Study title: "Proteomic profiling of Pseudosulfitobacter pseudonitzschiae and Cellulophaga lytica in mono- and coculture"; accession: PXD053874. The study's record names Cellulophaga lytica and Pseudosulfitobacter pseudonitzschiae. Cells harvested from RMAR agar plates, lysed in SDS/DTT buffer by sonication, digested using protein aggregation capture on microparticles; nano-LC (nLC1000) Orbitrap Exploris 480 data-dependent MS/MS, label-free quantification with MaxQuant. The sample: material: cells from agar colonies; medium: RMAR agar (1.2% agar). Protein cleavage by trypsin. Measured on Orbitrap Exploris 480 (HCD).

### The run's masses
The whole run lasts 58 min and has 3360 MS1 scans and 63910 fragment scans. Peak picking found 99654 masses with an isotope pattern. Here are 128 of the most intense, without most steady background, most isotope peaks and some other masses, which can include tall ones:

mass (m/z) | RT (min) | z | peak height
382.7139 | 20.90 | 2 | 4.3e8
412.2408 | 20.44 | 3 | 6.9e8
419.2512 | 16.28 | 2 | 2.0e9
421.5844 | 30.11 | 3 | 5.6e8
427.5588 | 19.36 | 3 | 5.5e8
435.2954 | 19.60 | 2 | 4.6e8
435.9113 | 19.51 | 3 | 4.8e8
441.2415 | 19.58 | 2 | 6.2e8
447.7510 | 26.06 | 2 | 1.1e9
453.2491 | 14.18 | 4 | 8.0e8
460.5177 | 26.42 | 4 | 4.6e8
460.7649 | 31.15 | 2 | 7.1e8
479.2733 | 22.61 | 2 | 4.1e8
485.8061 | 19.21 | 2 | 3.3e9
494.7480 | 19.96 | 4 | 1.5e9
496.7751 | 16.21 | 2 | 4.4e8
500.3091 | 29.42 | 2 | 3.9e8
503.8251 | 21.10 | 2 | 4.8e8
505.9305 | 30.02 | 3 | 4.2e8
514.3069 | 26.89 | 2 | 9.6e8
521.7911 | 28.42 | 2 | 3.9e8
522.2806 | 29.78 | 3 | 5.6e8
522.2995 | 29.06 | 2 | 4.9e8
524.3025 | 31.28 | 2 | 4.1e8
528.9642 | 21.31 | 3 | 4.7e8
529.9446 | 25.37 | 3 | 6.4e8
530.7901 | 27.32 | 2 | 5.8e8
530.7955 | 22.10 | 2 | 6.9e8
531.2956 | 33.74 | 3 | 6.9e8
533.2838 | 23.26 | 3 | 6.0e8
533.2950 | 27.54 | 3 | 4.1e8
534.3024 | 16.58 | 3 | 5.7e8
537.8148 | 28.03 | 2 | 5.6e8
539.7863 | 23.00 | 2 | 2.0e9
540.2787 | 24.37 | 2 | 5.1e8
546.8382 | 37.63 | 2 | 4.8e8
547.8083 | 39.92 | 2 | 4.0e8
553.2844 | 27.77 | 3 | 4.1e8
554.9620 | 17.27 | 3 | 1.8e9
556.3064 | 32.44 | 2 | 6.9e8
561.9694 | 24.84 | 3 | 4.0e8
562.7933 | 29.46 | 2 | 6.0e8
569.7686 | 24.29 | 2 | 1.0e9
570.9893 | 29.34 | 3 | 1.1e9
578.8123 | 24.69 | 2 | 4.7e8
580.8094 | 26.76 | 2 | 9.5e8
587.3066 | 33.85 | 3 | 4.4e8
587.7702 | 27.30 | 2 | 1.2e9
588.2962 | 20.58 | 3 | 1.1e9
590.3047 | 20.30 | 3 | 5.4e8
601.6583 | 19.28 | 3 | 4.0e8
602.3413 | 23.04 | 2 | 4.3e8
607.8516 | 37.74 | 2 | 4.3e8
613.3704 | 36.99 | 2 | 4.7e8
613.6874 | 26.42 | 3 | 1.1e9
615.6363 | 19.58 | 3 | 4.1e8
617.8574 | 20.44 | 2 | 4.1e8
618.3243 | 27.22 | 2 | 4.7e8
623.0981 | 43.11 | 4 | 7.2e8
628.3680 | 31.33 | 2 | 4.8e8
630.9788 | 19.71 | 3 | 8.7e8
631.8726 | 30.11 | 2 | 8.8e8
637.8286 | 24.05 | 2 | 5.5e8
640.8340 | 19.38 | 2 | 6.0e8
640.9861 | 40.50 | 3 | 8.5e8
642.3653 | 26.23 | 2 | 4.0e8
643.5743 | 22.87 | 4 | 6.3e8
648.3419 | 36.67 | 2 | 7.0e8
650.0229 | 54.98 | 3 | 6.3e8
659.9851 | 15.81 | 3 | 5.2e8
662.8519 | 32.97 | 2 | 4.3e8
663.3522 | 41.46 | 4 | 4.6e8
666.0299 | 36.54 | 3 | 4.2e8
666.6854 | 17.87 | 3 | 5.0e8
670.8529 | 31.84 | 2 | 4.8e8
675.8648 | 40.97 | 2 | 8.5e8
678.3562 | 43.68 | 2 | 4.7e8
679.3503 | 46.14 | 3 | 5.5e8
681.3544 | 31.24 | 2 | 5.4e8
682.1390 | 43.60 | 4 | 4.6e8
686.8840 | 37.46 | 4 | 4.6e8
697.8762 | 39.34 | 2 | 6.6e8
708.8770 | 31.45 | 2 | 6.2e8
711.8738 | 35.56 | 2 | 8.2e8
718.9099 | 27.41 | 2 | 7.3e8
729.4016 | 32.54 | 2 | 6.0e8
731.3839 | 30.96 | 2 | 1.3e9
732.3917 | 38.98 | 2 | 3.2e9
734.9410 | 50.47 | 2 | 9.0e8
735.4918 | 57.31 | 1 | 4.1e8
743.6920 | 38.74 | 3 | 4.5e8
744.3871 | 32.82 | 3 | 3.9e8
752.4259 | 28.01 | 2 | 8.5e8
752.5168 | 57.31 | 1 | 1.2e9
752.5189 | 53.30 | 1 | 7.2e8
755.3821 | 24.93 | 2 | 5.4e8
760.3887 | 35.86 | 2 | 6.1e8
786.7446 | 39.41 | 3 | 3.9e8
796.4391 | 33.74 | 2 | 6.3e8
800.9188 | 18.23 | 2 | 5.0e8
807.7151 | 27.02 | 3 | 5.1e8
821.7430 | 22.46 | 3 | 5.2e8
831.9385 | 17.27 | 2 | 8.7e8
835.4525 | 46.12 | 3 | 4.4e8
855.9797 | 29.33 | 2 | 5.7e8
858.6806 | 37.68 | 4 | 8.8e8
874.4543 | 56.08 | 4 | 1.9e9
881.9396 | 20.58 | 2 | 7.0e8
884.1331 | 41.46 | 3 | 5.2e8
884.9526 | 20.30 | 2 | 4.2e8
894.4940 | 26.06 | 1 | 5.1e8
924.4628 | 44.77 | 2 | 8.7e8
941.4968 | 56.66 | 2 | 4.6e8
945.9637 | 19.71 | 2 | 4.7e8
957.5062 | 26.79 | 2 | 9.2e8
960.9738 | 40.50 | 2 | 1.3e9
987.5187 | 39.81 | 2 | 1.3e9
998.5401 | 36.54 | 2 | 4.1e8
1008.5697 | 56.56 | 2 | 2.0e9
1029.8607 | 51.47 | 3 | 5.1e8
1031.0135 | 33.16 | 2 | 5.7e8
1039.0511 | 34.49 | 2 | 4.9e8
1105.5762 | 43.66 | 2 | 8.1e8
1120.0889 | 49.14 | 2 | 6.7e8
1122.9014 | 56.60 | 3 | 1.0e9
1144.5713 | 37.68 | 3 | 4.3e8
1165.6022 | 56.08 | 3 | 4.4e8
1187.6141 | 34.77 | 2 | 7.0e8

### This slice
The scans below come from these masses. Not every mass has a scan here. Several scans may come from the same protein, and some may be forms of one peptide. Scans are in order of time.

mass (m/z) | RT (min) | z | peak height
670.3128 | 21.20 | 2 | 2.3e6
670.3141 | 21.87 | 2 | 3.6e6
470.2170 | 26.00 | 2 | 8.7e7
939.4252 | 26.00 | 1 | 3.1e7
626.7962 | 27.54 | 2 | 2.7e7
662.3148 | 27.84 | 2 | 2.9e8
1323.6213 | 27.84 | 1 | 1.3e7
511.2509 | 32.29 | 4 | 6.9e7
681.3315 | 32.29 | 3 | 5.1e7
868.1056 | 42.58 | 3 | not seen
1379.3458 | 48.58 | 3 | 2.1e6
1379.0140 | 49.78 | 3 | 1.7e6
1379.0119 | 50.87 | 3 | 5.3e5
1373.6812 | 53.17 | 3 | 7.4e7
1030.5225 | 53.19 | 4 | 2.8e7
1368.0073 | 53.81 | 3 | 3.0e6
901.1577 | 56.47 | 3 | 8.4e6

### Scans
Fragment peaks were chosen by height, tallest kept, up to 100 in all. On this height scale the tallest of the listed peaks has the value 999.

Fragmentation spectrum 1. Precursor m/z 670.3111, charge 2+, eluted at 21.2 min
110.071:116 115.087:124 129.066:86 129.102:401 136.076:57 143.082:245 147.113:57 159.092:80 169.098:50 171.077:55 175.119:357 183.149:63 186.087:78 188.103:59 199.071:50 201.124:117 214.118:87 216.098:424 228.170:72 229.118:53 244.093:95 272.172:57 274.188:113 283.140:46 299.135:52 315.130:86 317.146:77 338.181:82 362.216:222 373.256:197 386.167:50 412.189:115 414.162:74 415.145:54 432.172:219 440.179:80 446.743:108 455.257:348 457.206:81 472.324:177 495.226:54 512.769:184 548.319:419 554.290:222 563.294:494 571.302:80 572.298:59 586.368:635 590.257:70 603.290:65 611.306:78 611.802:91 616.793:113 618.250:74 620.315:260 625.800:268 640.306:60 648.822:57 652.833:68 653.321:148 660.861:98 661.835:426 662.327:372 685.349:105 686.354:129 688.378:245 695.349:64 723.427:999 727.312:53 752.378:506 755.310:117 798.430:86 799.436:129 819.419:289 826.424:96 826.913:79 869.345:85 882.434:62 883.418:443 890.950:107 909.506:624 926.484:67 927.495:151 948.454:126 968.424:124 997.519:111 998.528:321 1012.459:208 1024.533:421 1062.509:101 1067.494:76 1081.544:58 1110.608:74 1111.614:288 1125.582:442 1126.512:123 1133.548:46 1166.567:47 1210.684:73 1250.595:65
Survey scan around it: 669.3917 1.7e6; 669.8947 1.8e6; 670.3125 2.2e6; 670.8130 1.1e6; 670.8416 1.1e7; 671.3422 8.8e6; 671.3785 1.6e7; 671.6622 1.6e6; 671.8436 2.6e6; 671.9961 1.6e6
Identified fragments: 115.087 [a2] | 136.076 [Y immonium] | 143.082 [b2] | 175.119 [y1] | 214.118 [b3] | 338.181 [y2] | 440.179 [b5-NH3] | 457.206 [b5] | 548.319 [y4] | 688.378 [y6-CH4SO] | 695.349 [y5] | 752.378 [y6] | 819.419 [y7-CH4SO] | 883.418 [y7] | 1012.459 [y8] | 1062.509 [y9-CH4SO] | 1126.512 [y9] | 1133.548 [y10-CH4SO]
First choice: AAANEMGM(+15.99)PLYR (confidence 0.99)
Probable co-eluting peptide: QTGERVTNTDWHNVVVR (3+, m/z 671.01): 274.188 [y2] | 373.256 [y3] | 472.324 [y4] | 586.368 [y5] | 723.427 [y6] | 909.506 [y7] | 1024.533 [y8] | 1125.582 [y9]

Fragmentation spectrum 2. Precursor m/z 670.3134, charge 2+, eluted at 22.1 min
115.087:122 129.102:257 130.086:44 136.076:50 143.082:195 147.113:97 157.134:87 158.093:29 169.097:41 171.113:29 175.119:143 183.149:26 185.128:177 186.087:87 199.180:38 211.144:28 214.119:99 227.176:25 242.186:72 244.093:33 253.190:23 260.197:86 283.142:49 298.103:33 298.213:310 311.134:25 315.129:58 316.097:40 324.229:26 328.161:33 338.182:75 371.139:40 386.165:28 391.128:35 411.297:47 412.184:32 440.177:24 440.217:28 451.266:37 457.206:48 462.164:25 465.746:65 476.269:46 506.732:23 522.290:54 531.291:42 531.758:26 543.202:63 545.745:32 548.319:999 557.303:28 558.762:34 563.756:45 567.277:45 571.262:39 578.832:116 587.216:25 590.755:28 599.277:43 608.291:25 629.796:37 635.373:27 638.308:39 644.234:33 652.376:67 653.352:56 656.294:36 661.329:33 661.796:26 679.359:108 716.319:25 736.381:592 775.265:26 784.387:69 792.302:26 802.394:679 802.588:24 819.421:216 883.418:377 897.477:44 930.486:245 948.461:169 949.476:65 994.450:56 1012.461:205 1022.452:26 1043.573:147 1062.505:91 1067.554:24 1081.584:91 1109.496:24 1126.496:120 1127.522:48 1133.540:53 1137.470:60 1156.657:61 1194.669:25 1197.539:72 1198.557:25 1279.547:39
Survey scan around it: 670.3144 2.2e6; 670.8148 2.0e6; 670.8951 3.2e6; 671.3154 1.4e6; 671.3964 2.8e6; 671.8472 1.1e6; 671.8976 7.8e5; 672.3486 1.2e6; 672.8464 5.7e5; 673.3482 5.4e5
The same precursor as scan 1. A modification may sit on another residue here, which would move the fragments between the two sites. Shared peaks include scan 1's b3, b5, y1, y2, y4, y7, y8 and y9.
Identified fragments: 115.087 [a2] | 136.076 [Y immonium] | 143.082 [b2] | 158.093 [y1-NH3] | 175.119 [y1] | 183.149 [int(PL-CO)] | 186.087 [int(AN)] | 211.144 [int(PL)] | 214.119 [b3] | 244.093 [int(NE)] | 311.134 [b4-NH3] | 315.129 [int(ANE)] | 328.161 [b4] | 338.182 [y2] | 386.165 [int(AANE)] | 391.128 [int(NEM(+15.99))] | 440.177 [b5-NH3] | 451.266 [y3] | 457.206 [b5] | 462.164 [int(ANEM(+15.99))] | 506.732 [y8++] | 531.291 [y4-NH3] | 531.758 [y9-CH4SO++] | 548.319 [y4] | 563.756 [y9++] | 567.277 [y10-CH4SO++] | 587.216 [b6-NH3] | 590.755 [y10-NH3++] | 599.277 [y10++] | 638.308 [precursor-CH4SO++] | 644.234 [b7-NH3] | 661.796 [precursor-NH3++] | 679.359 [y5] | 736.381 [y6] | 792.302 [b8] | 819.421 [y7-CH4SO] | 883.418 [y7] | 948.461 [y8-CH4SO] | 994.450 [y8-H2O] | 1012.461 [y8] | 1062.505 [y9-CH4SO] | 1126.496 [y9] | 1133.540 [y10-CH4SO] | 1197.539 [y10]
First choice: AAANEM(+15.99)GMPLYR (confidence 0.99)
Probable co-eluting peptide: ALLLKPNDSEIK (2+, m/z 670.90): 147.113 [y1] | 185.128 [b2] | 260.197 [y2] | 298.213 [b3] | 411.297 [b4] | 476.269 [y4] | 802.394 [y7] | 930.486 [y8] | 1043.573 [y9] | 1081.584 [b10] | 1156.657 [y10] | 1194.669 [b11]

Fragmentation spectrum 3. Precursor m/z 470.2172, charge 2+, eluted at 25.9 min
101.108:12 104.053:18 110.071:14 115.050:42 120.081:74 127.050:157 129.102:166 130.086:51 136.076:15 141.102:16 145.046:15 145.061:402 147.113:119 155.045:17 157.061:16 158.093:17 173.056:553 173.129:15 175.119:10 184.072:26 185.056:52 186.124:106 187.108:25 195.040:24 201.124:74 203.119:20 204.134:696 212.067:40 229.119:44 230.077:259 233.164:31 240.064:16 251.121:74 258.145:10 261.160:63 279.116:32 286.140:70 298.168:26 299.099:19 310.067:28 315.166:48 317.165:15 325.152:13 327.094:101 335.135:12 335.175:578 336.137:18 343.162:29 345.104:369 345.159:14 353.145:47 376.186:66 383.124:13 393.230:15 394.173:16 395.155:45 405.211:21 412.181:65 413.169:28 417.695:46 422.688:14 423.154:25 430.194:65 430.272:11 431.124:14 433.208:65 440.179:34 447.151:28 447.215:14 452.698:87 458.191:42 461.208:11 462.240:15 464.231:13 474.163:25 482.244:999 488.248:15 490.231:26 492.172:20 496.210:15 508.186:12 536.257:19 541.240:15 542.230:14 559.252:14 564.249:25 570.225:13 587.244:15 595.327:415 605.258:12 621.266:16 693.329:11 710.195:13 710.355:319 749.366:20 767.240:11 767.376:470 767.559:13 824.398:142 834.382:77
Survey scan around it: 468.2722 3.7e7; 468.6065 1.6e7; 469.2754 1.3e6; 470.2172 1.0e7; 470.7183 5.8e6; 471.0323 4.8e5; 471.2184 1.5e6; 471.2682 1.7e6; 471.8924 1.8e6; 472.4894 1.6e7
Identified fragments: 101.108 [K immonium] | 104.053 [M immonium] | 115.050 [int(GG)] | 120.081 [F immonium] | 129.102 [y1-H2O] | 130.086 [y1-NH3] | 145.061 [a2] | 147.113 [y1] | 155.045 [b2-H2O] | 173.056 [b2] | 186.124 [y2-H2O] | 187.108 [y2-NH3] | 201.124 [int(DI-CO)] | 204.134 [y2] | 212.067 [b3-H2O] | 229.119 [int(DI)] | 230.077 [b3] | 233.164 [int(IF-CO)] | 251.121 [int(FM-CO)] | 261.160 [int(IF)] | 279.116 [int(FM)] | 286.140 [int(GDI)] | 298.168 [y5++] | 317.165 [y3-H2O] | 327.094 [b4-H2O] | 335.175 [y3] | 336.137 [int(FMG)] | 343.162 [int(GGDI)] | 345.104 [b4] | 376.186 [int(DIF)] | 430.194 [a5] | 433.208 [int(GDIF)] | 440.179 [b5-H2O] | 458.191 [b5] | 461.208 [precursor-H2O++] | 464.231 [y4-H2O] | 482.244 [y4] | 587.244 [b6-H2O] | 595.327 [y5] | 605.258 [b6] | 693.329 [y6-NH3] | 710.355 [y6] | 749.366 [y7-H2O] | 767.376 [y7] | 824.398 [y8]
First choice: DGGDIFMGK (confidence 0.99)

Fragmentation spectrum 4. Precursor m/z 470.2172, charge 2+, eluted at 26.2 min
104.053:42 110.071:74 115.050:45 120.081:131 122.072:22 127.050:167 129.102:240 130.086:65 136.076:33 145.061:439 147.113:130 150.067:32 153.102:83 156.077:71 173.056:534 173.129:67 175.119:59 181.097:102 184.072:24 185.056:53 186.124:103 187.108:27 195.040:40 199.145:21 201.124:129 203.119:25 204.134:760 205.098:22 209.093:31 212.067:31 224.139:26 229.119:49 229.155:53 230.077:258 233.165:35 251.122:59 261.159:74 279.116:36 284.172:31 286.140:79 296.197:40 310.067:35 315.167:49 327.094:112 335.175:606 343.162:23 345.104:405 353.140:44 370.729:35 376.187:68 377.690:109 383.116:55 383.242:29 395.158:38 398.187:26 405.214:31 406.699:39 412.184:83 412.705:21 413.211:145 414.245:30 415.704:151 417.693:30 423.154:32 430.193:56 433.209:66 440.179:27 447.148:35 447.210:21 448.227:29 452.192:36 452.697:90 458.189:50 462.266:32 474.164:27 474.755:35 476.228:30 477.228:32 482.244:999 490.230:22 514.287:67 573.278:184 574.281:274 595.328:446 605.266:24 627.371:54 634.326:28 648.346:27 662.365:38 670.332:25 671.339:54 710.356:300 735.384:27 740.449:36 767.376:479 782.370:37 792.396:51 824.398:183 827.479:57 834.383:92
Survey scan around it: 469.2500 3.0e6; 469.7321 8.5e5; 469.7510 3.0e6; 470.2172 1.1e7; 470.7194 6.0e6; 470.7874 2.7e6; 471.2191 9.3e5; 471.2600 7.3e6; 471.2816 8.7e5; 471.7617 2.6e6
The same precursor as scan 3 and at about the same time. The peaks in common include that scan's y1, y2, y3, y4, y5, y6, y7 and y8.
Identified fragments: 104.053 [M immonium] | 115.050 [int(GG)] | 120.081 [F immonium] | 129.102 [y1-H2O] | 130.086 [y1-NH3] | 145.061 [a2] | 147.113 [y1] | 173.056 [b2] | 186.124 [y2-H2O] | 187.108 [y2-NH3] | 201.124 [int(DI-CO)] | 204.134 [y2] | 212.067 [b3-H2O] | 229.119 [int(DI)] | 230.077 [b3] | 233.165 [int(IF-CO)] | 251.122 [int(FM-CO)] | 261.159 [int(IF)] | 279.116 [int(FM)] | 286.140 [int(GDI)] | 327.094 [b4-H2O] | 335.175 [y3] | 343.162 [int(GGDI)] | 345.104 [b4] | 376.187 [int(DIF)] | 412.705 [y8++] | 430.193 [a5] | 433.209 [int(GDIF)] | 440.179 [b5-H2O] | 458.189 [b5] | 482.244 [y4] | 595.328 [y5] | 710.356 [y6] | 767.376 [y7] | 824.398 [y8]
First choice: DGGDIFMGK (confidence 0.99)

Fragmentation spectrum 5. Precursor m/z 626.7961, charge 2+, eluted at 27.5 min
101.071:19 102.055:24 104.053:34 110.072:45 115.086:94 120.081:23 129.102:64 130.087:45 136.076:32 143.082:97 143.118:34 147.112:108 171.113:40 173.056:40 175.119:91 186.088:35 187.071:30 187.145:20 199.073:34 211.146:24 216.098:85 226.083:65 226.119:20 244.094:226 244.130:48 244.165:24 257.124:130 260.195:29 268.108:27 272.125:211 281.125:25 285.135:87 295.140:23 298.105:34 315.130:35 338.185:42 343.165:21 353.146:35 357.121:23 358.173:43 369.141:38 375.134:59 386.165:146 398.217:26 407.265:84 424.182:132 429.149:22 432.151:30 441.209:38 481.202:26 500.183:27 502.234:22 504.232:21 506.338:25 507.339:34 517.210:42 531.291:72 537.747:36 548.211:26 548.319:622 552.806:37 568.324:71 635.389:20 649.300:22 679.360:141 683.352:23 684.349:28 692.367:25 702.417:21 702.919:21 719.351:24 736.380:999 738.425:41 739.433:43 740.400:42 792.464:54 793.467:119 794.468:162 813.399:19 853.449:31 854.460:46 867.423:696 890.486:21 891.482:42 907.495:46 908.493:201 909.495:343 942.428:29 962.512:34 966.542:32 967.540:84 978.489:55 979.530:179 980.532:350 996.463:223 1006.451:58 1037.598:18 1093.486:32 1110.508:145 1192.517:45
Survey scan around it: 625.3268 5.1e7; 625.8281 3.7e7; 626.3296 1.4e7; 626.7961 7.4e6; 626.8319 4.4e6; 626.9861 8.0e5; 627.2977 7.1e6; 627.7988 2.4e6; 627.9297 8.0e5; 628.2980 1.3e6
Compared with scan 1, this peptide measures about 87.03 Da lighter. Shared peaks include that scan's b2, y1, y2 and y4.
Identified fragments: 102.055 [E immonium] | 104.053 [M immonium] | 115.086 [a2] | 136.076 [Y immonium] | 143.082 [b2] | 175.119 [y1] | 186.088 [int(AN)] | 211.146 [int(PL)] | 216.098 [int(NE-CO)] | 226.083 [int(NE-H2O)] | 244.094 [int(NE)] | 257.124 [b3] | 315.130 [int(ANE)] | 338.185 [y2] | 357.121 [int(NEM-H2O)] | 358.173 [a4] | 369.141 [b4-NH3] | 375.134 [int(NEM)] | 386.165 [b4] | 500.183 [b5-NH3] | 517.210 [b5] | 531.291 [y4-NH3] | 548.319 [y4] | 679.360 [y5] | 719.351 [y6-NH3] | 736.380 [y6] | 867.423 [y7] | 996.463 [y8] | 1093.486 [y9-NH3] | 1110.508 [y9]
First choice: AANEMGMPLYR (confidence 0.99)

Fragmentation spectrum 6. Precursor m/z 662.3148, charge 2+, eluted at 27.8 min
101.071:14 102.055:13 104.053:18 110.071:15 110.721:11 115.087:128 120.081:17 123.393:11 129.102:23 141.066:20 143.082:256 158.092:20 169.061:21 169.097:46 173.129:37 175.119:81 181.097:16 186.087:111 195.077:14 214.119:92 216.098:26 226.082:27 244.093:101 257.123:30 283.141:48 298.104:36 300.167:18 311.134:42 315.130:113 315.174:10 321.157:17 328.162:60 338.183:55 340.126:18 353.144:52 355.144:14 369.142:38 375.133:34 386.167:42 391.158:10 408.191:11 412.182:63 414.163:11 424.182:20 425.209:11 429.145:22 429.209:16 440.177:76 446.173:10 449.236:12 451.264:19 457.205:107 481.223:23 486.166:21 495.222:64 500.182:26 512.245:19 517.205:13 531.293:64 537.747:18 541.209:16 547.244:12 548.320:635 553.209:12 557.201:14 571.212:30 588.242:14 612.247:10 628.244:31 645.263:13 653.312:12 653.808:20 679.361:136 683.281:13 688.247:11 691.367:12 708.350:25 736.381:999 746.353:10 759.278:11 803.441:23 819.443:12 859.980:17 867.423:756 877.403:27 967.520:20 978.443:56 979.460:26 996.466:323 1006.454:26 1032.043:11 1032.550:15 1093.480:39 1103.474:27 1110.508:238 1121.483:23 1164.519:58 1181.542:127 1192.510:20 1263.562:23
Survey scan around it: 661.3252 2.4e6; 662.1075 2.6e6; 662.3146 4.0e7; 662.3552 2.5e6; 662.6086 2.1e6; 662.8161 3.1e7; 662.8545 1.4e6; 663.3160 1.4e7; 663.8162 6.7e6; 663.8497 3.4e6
Against scan 1, the neutral mass is about 15.99 Da lighter. Recurring here: that scan's b2, b3, b5, y1, y2 and y4. Moved by the same mass: that scan's y5 to 679.361, y6 to 736.381, y7 to 867.423, y8 to 996.466, y9 to 1110.508.
Identified fragments: 102.055 [E immonium] | 104.053 [M immonium] | 115.087 [a2] | 143.082 [b2] | 158.092 [y1-NH3] | 175.119 [y1] | 186.087 [int(AN)] | 214.119 [b3] | 216.098 [int(NE-CO)] | 226.082 [int(NE-H2O)] | 244.093 [int(NE)] | 257.123 [int(AAN)] | 300.167 [a4] | 311.134 [b4-NH3] | 315.130 [int(ANE)] | 321.157 [y2-NH3] | 328.162 [b4] | 338.183 [y2] | 375.133 [int(NEM)] | 386.167 [int(AANE)] | 429.209 [a5] | 440.177 [b5-NH3] | 446.173 [int(ANEM)] | 451.264 [y3] | 457.205 [b5] | 531.293 [y4-NH3] | 547.244 [y9-NH3++] | 548.320 [y4] | 588.242 [b6] | 628.244 [b7-NH3] | 645.263 [b7] | 653.312 [precursor-H2O++] | 679.361 [y5] | 736.381 [y6] | 759.278 [b8-NH3] | 867.423 [y7] | 996.466 [y8] | 1093.480 [y9-NH3] | 1110.508 [y9] | 1164.519 [y10-NH3] | 1181.542 [y10]
First choice: AAANEMGMPLYR (confidence 0.99)

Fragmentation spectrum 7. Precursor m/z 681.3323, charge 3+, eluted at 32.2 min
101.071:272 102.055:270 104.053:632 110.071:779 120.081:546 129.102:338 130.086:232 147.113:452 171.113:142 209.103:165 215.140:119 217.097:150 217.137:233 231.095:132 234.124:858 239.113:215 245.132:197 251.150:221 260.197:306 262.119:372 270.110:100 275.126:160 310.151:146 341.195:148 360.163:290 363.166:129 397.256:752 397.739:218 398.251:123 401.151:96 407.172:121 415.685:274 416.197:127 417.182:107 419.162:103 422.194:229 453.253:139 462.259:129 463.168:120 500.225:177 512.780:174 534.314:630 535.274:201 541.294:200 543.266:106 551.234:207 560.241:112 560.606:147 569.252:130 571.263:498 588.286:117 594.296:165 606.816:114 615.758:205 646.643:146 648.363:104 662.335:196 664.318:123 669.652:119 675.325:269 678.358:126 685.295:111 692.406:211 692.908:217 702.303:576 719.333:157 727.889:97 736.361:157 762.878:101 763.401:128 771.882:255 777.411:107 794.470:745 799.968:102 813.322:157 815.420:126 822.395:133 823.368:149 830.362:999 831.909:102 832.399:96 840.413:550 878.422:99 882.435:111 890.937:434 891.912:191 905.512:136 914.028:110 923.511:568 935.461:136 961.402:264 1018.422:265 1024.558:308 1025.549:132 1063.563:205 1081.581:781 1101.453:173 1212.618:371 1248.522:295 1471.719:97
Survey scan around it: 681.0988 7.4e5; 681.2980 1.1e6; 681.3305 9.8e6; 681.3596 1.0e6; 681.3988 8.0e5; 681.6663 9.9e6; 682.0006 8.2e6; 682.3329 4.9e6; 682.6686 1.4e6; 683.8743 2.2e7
Identified fragments: 101.071 [Q immonium] | 102.055 [E immonium] | 104.053 [M immonium] | 110.071 [H immonium] | 120.081 [F immonium] | 129.102 [y1-H2O] | 130.086 [y1-NH3] | 147.113 [y1] | 209.103 [int(HA)] | 234.124 [a2] | 239.113 [int(TH)] | 251.150 [int(HL)] | 260.197 [y2] | 262.119 [b2] | 275.126 [int(HH)] | 310.151 [int(THA)] | 341.195 [y5++] | 363.166 [b3] | 397.256 [y3] | 397.739 [y6++] | 407.172 [b7-NH3++] | 415.685 [b7++] | 419.162 [int(MGTE)] | 422.194 [int(FHH)] | 453.253 [y7-H2O++] | 462.259 [y7++] | 500.225 [b4] | 512.780 [y8++] | 534.314 [y4] | 535.274 [int(IFHH)] | 541.294 [y9++] | 543.266 [a5] | 551.234 [b10-H2O++] | 560.241 [b10++] | 560.606 [y14+++] | 571.263 [b5] | 594.296 [y15+++] | 606.816 [y10++] | 615.758 [b11-H2O++] | 662.335 [y11-NH3++] | 675.325 [precursor-H2O+++] | 702.303 [b6] | 736.361 [y12++] | 762.878 [y13-H2O++] | 771.882 [y13++] | 794.470 [y6] | 823.368 [b14++] | 830.362 [b7] | 840.413 [y14++] | 890.937 [y15++] | 923.511 [y7] | 961.402 [b8] | 1018.422 [b9] | 1024.558 [y8] | 1063.563 [y9-H2O] | 1081.581 [y9] | 1101.453 [b10-H2O] | 1212.618 [y10] | 1248.522 [b11] | 1471.719 [y12]
First choice: NFTHAMQMGTEIFHHLK (confidence 0.99)

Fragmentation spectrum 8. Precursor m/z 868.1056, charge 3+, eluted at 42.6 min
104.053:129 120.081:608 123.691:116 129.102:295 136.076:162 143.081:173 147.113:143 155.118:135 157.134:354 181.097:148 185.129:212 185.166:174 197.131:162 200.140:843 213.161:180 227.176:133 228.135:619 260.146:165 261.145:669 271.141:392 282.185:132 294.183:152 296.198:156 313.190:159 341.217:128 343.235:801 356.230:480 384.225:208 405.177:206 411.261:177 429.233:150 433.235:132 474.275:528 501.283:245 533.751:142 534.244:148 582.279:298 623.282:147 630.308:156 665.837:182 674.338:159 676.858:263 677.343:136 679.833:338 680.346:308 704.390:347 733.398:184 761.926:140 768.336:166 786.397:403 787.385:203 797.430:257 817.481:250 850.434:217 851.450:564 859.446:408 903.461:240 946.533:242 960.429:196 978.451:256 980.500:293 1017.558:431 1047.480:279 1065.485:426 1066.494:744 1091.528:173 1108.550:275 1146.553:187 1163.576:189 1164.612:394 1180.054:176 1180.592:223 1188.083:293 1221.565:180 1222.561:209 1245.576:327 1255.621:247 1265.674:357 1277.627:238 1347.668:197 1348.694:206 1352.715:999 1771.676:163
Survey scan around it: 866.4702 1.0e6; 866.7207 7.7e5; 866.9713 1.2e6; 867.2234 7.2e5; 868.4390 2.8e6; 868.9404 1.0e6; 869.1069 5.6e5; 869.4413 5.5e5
Identified fragments: 104.053 [M immonium] | 120.081 [F immonium] | 129.102 [y1-H2O] | 147.113 [y1] | 200.140 [a2] | 228.135 [b2] | 341.217 [b3] | 343.235 [y3] | 405.177 [int(FQE)] | 474.275 [y4] | 533.751 [b11++] | 582.279 [b12++] | 630.308 [b13-NH3++] | 674.338 [b14++] | 704.390 [y6] | 851.450 [y7] | 980.500 [y8] | 1066.494 [b11] | 1091.528 [y9-NH3] | 1108.550 [y9] | 1188.083 [y22++] | 1255.621 [y10] | 1347.668 [b14]
First choice: NIINGGSHSDAPIAFQEFMVMPVK (confidence 0.90)

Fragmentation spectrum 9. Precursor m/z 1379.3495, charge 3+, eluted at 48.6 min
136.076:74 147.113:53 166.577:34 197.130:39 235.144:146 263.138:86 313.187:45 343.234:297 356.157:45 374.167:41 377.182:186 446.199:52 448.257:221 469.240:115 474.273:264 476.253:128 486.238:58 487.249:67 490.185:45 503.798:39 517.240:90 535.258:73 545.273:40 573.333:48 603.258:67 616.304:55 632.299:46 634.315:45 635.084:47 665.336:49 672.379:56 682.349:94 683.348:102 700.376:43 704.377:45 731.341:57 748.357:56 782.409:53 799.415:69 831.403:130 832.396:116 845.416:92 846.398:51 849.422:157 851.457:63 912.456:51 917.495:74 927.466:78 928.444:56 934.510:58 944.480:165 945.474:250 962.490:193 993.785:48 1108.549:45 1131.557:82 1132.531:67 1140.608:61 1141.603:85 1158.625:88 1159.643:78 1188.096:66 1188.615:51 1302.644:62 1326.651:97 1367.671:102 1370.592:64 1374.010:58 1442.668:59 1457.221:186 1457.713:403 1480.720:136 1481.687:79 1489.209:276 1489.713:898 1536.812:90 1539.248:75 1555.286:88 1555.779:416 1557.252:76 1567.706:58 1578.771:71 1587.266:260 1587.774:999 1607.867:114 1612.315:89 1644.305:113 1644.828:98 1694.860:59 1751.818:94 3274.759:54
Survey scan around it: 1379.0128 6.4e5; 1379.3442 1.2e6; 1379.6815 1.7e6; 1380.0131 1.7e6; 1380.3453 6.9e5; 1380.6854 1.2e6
Identified fragments: 136.076 [Y immonium] | 147.113 [y1] | 197.130 [int(PV)] | 235.144 [a2] | 263.138 [b2] | 313.187 [int(VGGV)] | 343.234 [y3] | 374.167 [int(SANT)] | 377.182 [b4] | 448.257 [a5] | 474.273 [y4] | 476.253 [b5] | 545.273 [b6-H2O] | 573.333 [y5] | 616.304 [b7-H2O] | 634.315 [b7] | 704.377 [y6] | 731.341 [b8-NH3] | 748.357 [b8] | 831.403 [b9-H2O] | 832.396 [b9-NH3] | 849.422 [b9] | 851.457 [y7] | 944.480 [b10-H2O] | 945.474 [b10-NH3] | 962.490 [b10] | 1108.549 [y9] | 1131.557 [y21++] | 1140.608 [b12-H2O] | 1141.603 [b12-NH3] | 1158.625 [b12] | 1188.096 [y22++] | 1326.651 [y11] | 1367.671 [y25++] | 1480.720 [y27-H2O++] | 1489.713 [y27++] | 1536.812 [y13] | 1539.248 [y28++] | 1578.771 [b31++] | 1587.774 [y29++] | 1612.315 [y30-CH4SO++] | 1644.305 [y30++] | 1751.818 [y32++]
First choice: YVGGVSANTLPVPM(+15.99)MN(+0.98)IINGGSHSDAPIAFQEFMVMPVK (confidence 0.40); YVGGVSANTLPVPM(+15.99)MNIIN(+0.98)GGSHSDAPIAFQEFMVMPVK (confidence 0.20); YVGGVSANTLPVPMM(+15.99)N(+0.98)IINGGSHSDAPIAFQEFMVMPVK (confidence 0.15); YVGGVSANTLPVPM(+15.99)MNIINGGSHSDAPIAFQEFMVMPVK selected as M+1 (confidence 0.10)

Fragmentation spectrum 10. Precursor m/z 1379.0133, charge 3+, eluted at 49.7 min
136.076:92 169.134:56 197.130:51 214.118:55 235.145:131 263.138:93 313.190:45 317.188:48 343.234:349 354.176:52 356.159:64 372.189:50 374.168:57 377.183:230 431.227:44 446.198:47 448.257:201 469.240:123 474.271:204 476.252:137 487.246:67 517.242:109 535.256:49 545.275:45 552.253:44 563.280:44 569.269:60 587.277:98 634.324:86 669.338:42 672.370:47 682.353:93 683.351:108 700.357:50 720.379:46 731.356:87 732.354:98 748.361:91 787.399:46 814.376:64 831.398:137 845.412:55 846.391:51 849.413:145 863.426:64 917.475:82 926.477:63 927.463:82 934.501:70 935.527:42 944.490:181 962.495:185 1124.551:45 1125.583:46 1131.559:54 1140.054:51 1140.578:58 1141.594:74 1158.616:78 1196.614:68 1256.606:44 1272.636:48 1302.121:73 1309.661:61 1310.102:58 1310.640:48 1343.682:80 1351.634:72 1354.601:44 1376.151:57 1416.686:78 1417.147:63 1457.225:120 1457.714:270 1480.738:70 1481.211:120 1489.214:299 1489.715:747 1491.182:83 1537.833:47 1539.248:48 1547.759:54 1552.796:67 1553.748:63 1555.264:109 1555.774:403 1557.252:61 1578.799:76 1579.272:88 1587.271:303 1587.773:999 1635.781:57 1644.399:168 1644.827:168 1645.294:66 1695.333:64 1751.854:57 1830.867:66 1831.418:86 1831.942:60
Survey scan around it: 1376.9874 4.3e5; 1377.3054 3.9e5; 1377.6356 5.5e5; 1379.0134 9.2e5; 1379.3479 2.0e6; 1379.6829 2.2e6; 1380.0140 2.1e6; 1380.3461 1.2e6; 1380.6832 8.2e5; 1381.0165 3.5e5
Identified fragments: 136.076 [Y immonium] | 214.118 [int(VGG)] | 235.145 [a2] | 263.138 [b2] | 313.190 [int(VGGV)] | 343.234 [y3] | 372.189 [int(VSAN)] | 374.168 [int(SANT)] | 377.183 [b4] | 448.257 [a5] | 474.271 [y4] | 476.252 [b5] | 545.275 [b6-H2O] | 563.280 [b6] | 634.324 [b7] | 700.357 [int(PMMNII)] | 720.379 [y6] | 748.361 [b8] | 831.398 [b9-H2O] | 849.413 [b9] | 934.501 [a10] | 944.490 [b10-H2O] | 962.495 [b10] | 1124.551 [y9] | 1141.594 [b12-NH3] | 1158.616 [b12] | 1256.606 [b25++] | 1272.636 [y36+++] | 1489.214 [y27++] | 1489.715 [y27++ iso1] | 1552.796 [y13] | 1555.264 [y29-CH4SO++] | 1587.271 [y29++] | 1587.773 [y29++ iso1]
First choice: YVGGVSANTLPVPMMNIINGGSHSDAPIAFQEFM(+15.99)VMPVK (confidence 0.85)

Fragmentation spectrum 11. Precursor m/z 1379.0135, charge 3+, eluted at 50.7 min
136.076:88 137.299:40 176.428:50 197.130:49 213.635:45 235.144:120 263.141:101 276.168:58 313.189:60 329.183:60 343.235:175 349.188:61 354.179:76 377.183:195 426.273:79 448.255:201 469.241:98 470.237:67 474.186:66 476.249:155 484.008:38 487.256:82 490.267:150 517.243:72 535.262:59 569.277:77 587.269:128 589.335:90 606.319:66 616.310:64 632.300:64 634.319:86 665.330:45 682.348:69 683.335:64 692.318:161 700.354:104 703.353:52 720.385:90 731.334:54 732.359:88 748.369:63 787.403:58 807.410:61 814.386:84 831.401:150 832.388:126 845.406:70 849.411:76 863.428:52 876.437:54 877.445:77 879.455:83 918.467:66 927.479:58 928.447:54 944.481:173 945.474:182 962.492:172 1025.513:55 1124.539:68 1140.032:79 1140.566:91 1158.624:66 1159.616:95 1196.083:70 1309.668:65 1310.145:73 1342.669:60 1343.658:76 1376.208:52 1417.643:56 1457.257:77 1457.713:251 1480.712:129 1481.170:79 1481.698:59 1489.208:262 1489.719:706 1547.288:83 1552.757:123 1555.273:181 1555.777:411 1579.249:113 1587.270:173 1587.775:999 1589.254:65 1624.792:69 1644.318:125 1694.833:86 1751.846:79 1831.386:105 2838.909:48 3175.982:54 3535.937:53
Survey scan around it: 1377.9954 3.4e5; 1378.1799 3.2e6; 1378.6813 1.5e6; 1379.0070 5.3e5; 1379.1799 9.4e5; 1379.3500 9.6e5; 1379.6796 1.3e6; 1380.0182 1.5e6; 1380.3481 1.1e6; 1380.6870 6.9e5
The same precursor as scan 10. A modification may sit on another residue here, which would move the fragments between the two sites. Shared peaks include scan 10's b9, b10, b12, y3, y6, y9, y27++ and y29++.
Identified fragments: 136.076 [Y immonium] | 235.144 [a2] | 263.141 [b2] | 313.189 [int(VGGV)] | 329.183 [int(NTL)] | 343.235 [y3] | 349.188 [a4] | 377.183 [b4] | 426.273 [y4-CH4SO] | 448.255 [a5] | 474.186 [int(PMMN)] | 476.249 [b5] | 490.267 [y4] | 587.269 [int(PMMNI)] | 589.335 [y5] | 616.310 [b7-H2O] | 634.319 [b7] | 700.354 [int(PMMNII)] | 703.353 [y6-NH3] | 720.385 [y6] | 731.334 [b8-NH3] | 748.369 [b8] | 831.401 [b9-H2O] | 832.388 [b9-NH3] | 849.411 [b9] | 944.481 [b10-H2O] | 945.474 [b10-NH3] | 962.492 [b10] | 1124.539 [y9] | 1158.624 [b12] | 1196.083 [y22++] | 1342.669 [y11] | 1480.712 [y27-NH3++] | 1489.208 [y27++] | 1489.719 [y27++ iso1] | 1555.273 [y29-CH4SO++] | 1555.777 [y29-CH4SO++ iso1] | 1587.270 [y29++]
First choice: YVGGVSANTLPVPMMNIINGGSHSDAPIAFQEFMVM(+15.99)PVK (confidence 0.90)

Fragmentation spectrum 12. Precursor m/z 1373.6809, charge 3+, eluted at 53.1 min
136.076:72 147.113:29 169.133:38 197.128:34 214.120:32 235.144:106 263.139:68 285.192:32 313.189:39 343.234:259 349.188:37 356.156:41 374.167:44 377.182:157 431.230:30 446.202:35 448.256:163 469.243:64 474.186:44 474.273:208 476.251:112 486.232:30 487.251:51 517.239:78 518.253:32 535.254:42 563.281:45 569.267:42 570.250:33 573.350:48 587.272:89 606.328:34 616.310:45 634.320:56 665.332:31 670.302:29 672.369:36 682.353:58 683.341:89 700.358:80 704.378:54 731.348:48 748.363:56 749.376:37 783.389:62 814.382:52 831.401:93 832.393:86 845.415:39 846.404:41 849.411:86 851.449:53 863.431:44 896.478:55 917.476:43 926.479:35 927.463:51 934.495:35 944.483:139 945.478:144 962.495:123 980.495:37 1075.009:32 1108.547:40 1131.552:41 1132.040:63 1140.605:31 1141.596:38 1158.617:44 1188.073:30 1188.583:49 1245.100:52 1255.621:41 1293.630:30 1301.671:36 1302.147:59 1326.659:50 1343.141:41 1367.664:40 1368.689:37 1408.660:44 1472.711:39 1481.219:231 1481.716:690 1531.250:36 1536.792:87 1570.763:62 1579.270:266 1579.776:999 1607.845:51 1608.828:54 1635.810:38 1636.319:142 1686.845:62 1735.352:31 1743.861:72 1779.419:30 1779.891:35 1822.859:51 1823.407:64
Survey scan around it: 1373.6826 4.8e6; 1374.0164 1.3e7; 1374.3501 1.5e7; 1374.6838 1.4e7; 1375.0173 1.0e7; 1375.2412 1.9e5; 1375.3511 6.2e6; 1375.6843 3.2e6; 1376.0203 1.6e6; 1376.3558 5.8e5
Compared with scan 10, this peptide measures about 16.00 Da lighter. Shared peaks include that scan's b6, b7, b8, b9, b10, b12, y3 and y4. Shifted by that mass, divided by the ion's charge: that scan's y6 to 704.378, y9 to 1108.547, y13 to 1536.792, y27++ to 1481.219, y29++ to 1579.270.
Identified fragments: 136.076 [Y immonium] | 147.113 [y1] | 169.133 [int(PV-CO)] | 197.128 [int(PV)] | 214.120 [int(VGG)] | 235.144 [a2] | 263.139 [b2] | 313.189 [int(VGGV)] | 343.234 [y3] | 349.188 [a4] | 374.167 [int(SANT)] | 377.182 [b4] | 448.256 [a5] | 474.186 [int(PMMN)] | 474.273 [y4] | 476.251 [b5] | 563.281 [b6] | 587.272 [int(PMMNI)] | 606.328 [a7] | 616.310 [b7-H2O] | 634.320 [b7] | 670.302 [int(PVPMMN)] | 704.378 [y6] | 748.363 [b8] | 831.401 [b9-H2O] | 849.411 [b9] | 851.449 [y7] | 934.495 [a10] | 944.483 [b10-H2O] | 962.495 [b10] | 980.495 [y8] | 1108.547 [y9] | 1140.605 [b12-H2O] | 1141.596 [b12-NH3] | 1158.617 [b12] | 1188.073 [y22++] | 1188.583 [y22++ iso1] | 1255.621 [y10] | 1326.659 [y11] | 1367.664 [precursor-H2O+++] | 1368.689 [b14-H2O] | 1481.219 [y27++] | 1481.716 [y27++ iso1] | 1536.792 [y13] | 1570.763 [y29-NH3++] | 1579.270 [y29++] | 1607.845 [y14] | 1635.810 [y30++] | 1636.319 [y30++ iso1]
First choice: YVGGVSANTLPVPMMNIINGGSHSDAPIAFQEFMVMPVK (confidence 0.99)

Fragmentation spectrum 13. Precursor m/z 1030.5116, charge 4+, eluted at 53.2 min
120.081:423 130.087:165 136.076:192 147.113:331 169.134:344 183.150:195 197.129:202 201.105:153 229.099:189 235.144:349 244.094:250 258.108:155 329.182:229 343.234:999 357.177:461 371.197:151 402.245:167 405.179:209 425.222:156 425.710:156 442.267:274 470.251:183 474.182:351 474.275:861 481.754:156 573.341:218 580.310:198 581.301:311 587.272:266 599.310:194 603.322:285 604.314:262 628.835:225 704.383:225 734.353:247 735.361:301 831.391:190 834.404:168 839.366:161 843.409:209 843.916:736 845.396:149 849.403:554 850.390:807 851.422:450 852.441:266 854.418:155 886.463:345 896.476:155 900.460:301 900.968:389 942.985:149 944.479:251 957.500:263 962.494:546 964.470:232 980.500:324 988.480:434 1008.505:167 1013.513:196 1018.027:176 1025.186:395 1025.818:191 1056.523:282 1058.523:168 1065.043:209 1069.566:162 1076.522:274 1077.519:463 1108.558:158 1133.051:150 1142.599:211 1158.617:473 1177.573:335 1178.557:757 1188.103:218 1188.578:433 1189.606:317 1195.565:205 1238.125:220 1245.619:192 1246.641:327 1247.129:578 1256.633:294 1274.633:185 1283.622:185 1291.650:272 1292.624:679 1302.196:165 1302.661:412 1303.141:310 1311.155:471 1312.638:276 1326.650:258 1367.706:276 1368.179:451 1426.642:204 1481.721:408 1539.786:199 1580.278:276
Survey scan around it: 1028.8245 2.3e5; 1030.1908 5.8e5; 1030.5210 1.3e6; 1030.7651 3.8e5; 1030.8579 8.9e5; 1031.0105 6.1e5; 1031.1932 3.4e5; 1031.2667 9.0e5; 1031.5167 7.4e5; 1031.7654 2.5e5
The same neutral mass as scan 12, in a different charge state and at about the same time. Recurring here: that scan's b12, y1, y3, y4, y6, y8, y9 and y11.
Identified fragments: 120.081 [F immonium] | 130.087 [y1-NH3] | 136.076 [Y immonium] | 147.113 [y1] | 235.144 [a2] | 329.182 [int(NTL)] | 343.234 [y3] | 405.179 [int(FQE)] | 425.222 [int(PVPM)] | 474.182 [int(PMMN)] | 474.275 [y4] | 481.754 [y8-H2O++] | 573.341 [y5] | 587.272 [int(PMMNI)] | 704.383 [y6] | 831.391 [b9-H2O] | 849.403 [b9] | 944.479 [b10-H2O] | 962.494 [b10] | 980.500 [y8] | 1008.505 [y18-H2O++] | 1108.558 [y9] | 1158.617 [b12] | 1188.103 [y22++] | 1283.622 [b26-NH3++] | 1292.624 [y24-H2O++] | 1326.650 [y11]
First choice: YVGGVSANTLPVPMMNIINGGSHSDAPIAFQEFMVMPVK (confidence 0.90)

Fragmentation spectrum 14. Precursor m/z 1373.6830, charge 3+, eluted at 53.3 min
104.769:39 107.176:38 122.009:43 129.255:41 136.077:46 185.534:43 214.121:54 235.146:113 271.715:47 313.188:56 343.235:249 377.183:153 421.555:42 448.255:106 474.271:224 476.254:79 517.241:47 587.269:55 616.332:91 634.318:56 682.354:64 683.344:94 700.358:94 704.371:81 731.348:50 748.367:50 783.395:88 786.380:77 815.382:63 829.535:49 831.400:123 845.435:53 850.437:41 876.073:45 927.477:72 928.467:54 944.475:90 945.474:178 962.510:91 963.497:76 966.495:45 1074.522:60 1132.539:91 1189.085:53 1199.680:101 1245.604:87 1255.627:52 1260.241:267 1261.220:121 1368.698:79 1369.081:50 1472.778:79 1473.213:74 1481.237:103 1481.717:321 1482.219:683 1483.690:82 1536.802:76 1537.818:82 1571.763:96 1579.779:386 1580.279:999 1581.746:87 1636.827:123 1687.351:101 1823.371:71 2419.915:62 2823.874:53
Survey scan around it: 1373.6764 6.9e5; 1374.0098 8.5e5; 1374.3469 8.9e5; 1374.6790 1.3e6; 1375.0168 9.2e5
Same precursor as scan 12 and at about the same time. The peaks in common include scan 12's b7, b8, b10, y3, y4, y10, y13 and y27++.
Identified fragments: 136.077 [Y immonium] | 214.121 [int(VGG)] | 235.146 [a2] | 313.188 [int(VGGV)] | 343.235 [y3] | 377.183 [b4] | 448.255 [a5] | 474.271 [y4] | 476.254 [b5] | 587.269 [int(PMMNI)] | 634.318 [b7] | 700.358 [int(PMMNII)] | 731.348 [b8-NH3] | 748.367 [b8] | 831.400 [b9-H2O] | 944.475 [b10-H2O] | 945.474 [b10-NH3] | 962.510 [b10] | 1074.522 [y20++] | 1255.627 [y10] | 1368.698 [b14-H2O] | 1481.237 [y27++] | 1536.802 [y13] | 1537.818 [y13 iso1] | 1823.371 [b35++]
First choice: YVGGVSANTLPVPMMNIINGGSHSDAPIAFQEFMVMPVK (confidence 0.90)

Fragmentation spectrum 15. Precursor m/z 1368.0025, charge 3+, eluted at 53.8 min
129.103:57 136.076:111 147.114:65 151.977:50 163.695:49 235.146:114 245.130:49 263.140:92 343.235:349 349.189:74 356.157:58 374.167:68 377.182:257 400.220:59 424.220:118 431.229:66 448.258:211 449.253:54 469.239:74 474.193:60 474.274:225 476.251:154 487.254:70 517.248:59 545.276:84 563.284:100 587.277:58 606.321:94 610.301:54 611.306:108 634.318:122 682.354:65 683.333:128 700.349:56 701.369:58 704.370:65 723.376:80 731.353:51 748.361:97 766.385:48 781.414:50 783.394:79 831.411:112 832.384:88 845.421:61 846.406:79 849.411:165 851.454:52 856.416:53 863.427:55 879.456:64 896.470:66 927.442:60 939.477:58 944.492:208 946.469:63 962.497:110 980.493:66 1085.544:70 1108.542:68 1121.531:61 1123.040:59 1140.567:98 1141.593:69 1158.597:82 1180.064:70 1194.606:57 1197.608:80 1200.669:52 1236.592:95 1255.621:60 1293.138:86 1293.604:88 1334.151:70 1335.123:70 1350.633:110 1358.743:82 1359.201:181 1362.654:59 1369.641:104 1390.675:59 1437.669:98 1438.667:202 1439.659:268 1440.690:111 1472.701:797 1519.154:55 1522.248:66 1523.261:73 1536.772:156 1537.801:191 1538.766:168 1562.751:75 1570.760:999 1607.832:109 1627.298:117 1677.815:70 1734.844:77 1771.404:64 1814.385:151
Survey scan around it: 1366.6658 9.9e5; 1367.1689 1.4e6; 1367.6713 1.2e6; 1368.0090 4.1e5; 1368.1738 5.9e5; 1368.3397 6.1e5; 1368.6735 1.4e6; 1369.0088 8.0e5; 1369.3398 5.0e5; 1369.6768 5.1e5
Identified fragments: 129.103 [y1-H2O] | 136.076 [Y immonium] | 147.114 [y1] | 235.146 [a2] | 245.130 [b2-H2O] | 263.140 [b2] | 343.235 [y3] | 349.189 [a4] | 374.167 [int(SANT)] | 377.182 [b4] | 400.220 [int(ANTL)] | 448.258 [a5] | 474.274 [y4] | 476.251 [b5] | 545.276 [b6-H2O] | 563.284 [b6] | 606.321 [a7] | 634.318 [b7] | 700.349 [int(PMMNII)] | 748.361 [b8] | 831.411 [b9-H2O] | 832.384 [b9-NH3] | 849.411 [b9] | 851.454 [y7] | 944.492 [b10-H2O] | 962.497 [b10] | 980.493 [y8] | 1108.542 [y9] | 1123.040 [y21++] | 1141.593 [b12-NH3] | 1255.621 [y10] | 1293.138 [y24++] | 1472.701 [y27++] | 1522.248 [y28++] | 1570.760 [y29++] | 1607.832 [y14] | 1627.298 [y30++] | 1677.815 [y31++] | 1734.844 [y32++]
First choice: YVGGVSANTLPVPMMNIIN(-17.03)GGSHSDAPIAFQEFMVMPVK (confidence 0.50); YVGGVSANTLPVPMMN(-17.03)IINGGSHSDAPIAFQEFMVMPVK (confidence 0.20)
The fragments leave the site open.

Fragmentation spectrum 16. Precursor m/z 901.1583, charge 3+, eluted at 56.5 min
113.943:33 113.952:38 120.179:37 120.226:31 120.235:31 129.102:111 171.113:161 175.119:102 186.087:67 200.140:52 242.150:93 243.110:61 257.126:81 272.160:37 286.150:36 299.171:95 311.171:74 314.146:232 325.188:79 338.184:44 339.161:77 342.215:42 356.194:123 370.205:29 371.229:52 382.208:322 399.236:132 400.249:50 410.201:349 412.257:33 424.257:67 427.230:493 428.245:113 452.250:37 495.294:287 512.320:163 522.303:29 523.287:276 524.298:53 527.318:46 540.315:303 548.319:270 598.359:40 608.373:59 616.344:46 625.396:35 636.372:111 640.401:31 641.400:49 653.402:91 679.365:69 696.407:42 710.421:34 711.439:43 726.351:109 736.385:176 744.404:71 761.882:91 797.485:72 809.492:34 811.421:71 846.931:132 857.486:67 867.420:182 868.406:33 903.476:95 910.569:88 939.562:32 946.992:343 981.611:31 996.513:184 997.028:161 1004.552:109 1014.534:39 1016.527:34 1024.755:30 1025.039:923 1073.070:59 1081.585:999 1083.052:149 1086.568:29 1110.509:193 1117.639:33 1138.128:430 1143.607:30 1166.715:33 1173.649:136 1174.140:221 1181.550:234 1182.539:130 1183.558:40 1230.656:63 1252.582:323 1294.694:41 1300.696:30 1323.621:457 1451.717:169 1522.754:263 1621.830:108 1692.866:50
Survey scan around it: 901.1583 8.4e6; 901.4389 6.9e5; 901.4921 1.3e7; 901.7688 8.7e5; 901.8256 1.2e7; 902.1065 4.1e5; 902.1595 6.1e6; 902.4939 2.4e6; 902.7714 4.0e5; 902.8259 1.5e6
Relative to scan 6, this peptide measures about 1377.84 Da heavier. Recurring here: scan 6's y1, y2, y4, y5, y6, y7, y9 and y10.
Identified fragments: 171.113 [b2] | 175.119 [y1] | 186.087 [int(AN)] | 200.140 [int(AK)] | 242.150 [b3] | 243.110 [int(GAN)] | 257.126 [int(ANA)] | 272.160 [int(SLA)] | 299.171 [int(NAI)] | 314.146 [int(GANA)] | 338.184 [y2] | 339.161 [b4-NH3] | 342.215 [int(AKAA)] | 356.194 [b4] | 371.229 [int(VSLA)] | 399.236 [a5] | 410.201 [b5-NH3] | 412.257 [int(NAIL)] | 427.230 [b5] | 512.320 [a6] | 522.303 [b6-H2O] | 523.287 [b6-NH3] | 540.315 [b6] | 548.319 [y4] | 636.372 [b7-NH3] | 653.402 [b7] | 679.365 [y5] | 710.421 [b8] | 726.351 [y13++] | 736.385 [y6] | 761.882 [y14++] | 809.492 [b9] | 811.421 [y15++] | 846.931 [y16++] | 867.420 [y7] | 903.476 [y17++] | 946.992 [y18++] | 996.513 [y19++] | 1016.527 [y20-NH3++] | 1025.039 [y20++] | 1073.070 [y21-NH3++] | 1081.585 [y21++] | 1110.509 [y9] | 1138.128 [y22++] | 1173.649 [y23++] | 1174.140 [b25-NH3++] | 1181.550 [y10] | 1230.656 [y24++] | 1252.582 [y11] | 1294.694 [y26++] | 1323.621 [y12] | 1451.717 [y13] | 1522.754 [y14] | 1621.830 [y15] | 1692.866 [y16]
First choice: LGANAILGVSLAVAKAAANEMGMPLYR (confidence 0.99)

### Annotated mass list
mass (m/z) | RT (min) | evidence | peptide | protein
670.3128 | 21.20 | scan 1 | AAANEMGM(+15.99)PLYR | eno
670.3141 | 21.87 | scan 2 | AAANEM(+15.99)GMPLYR | eno
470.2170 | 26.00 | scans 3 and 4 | DGGDIFMGK | eno
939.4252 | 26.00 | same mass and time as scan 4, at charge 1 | DGGDIFMGK | eno
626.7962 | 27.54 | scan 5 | AANEMGMPLYR | eno
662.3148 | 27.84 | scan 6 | AAANEMGMPLYR | eno
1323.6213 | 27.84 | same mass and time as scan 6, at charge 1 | AAANEMGMPLYR | eno
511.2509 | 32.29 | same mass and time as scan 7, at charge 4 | NFTHAMQMGTEIFHHLK | eno
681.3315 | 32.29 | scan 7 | NFTHAMQMGTEIFHHLK | eno
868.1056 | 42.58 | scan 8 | NIINGGSHSDAPIAFQEFMVMPVK | eno
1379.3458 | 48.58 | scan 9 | YVGGVSANTLPVPM(+15.99)MN(+0.98)IINGGSHSDAPIAFQEFMVMPVK (modification uncertain) | eno
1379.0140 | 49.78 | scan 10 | YVGGVSANTLPVPMMNIINGGSHSDAPIAFQEFM(+15.99)VMPVK | eno
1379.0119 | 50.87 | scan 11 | YVGGVSANTLPVPMMNIINGGSHSDAPIAFQEFMVM(+15.99)PVK | eno
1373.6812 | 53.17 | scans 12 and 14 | YVGGVSANTLPVPMMNIINGGSHSDAPIAFQEFMVMPVK | eno
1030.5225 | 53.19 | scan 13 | YVGGVSANTLPVPMMNIINGGSHSDAPIAFQEFMVMPVK | eno
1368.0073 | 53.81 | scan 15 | YVGGVSANTLPVPMMNIIN(-17.03)GGSHSDAPIAFQEFMVMPVK (only a guess) | eno, if the peptide is right
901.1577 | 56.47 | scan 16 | LGANAILGVSLAVAKAAANEMGMPLYR | eno

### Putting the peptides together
- Scans 1, 2, 3, 4, 5, 6, 7, 8, 9, 10, 11, 12, 13, 14 and 16: 7 peptides of Enolase (eno, F0RF21). These scans cover residues 53-61, 105-170 and 173-189 of its 430 residues. Scan 15 may belong here too.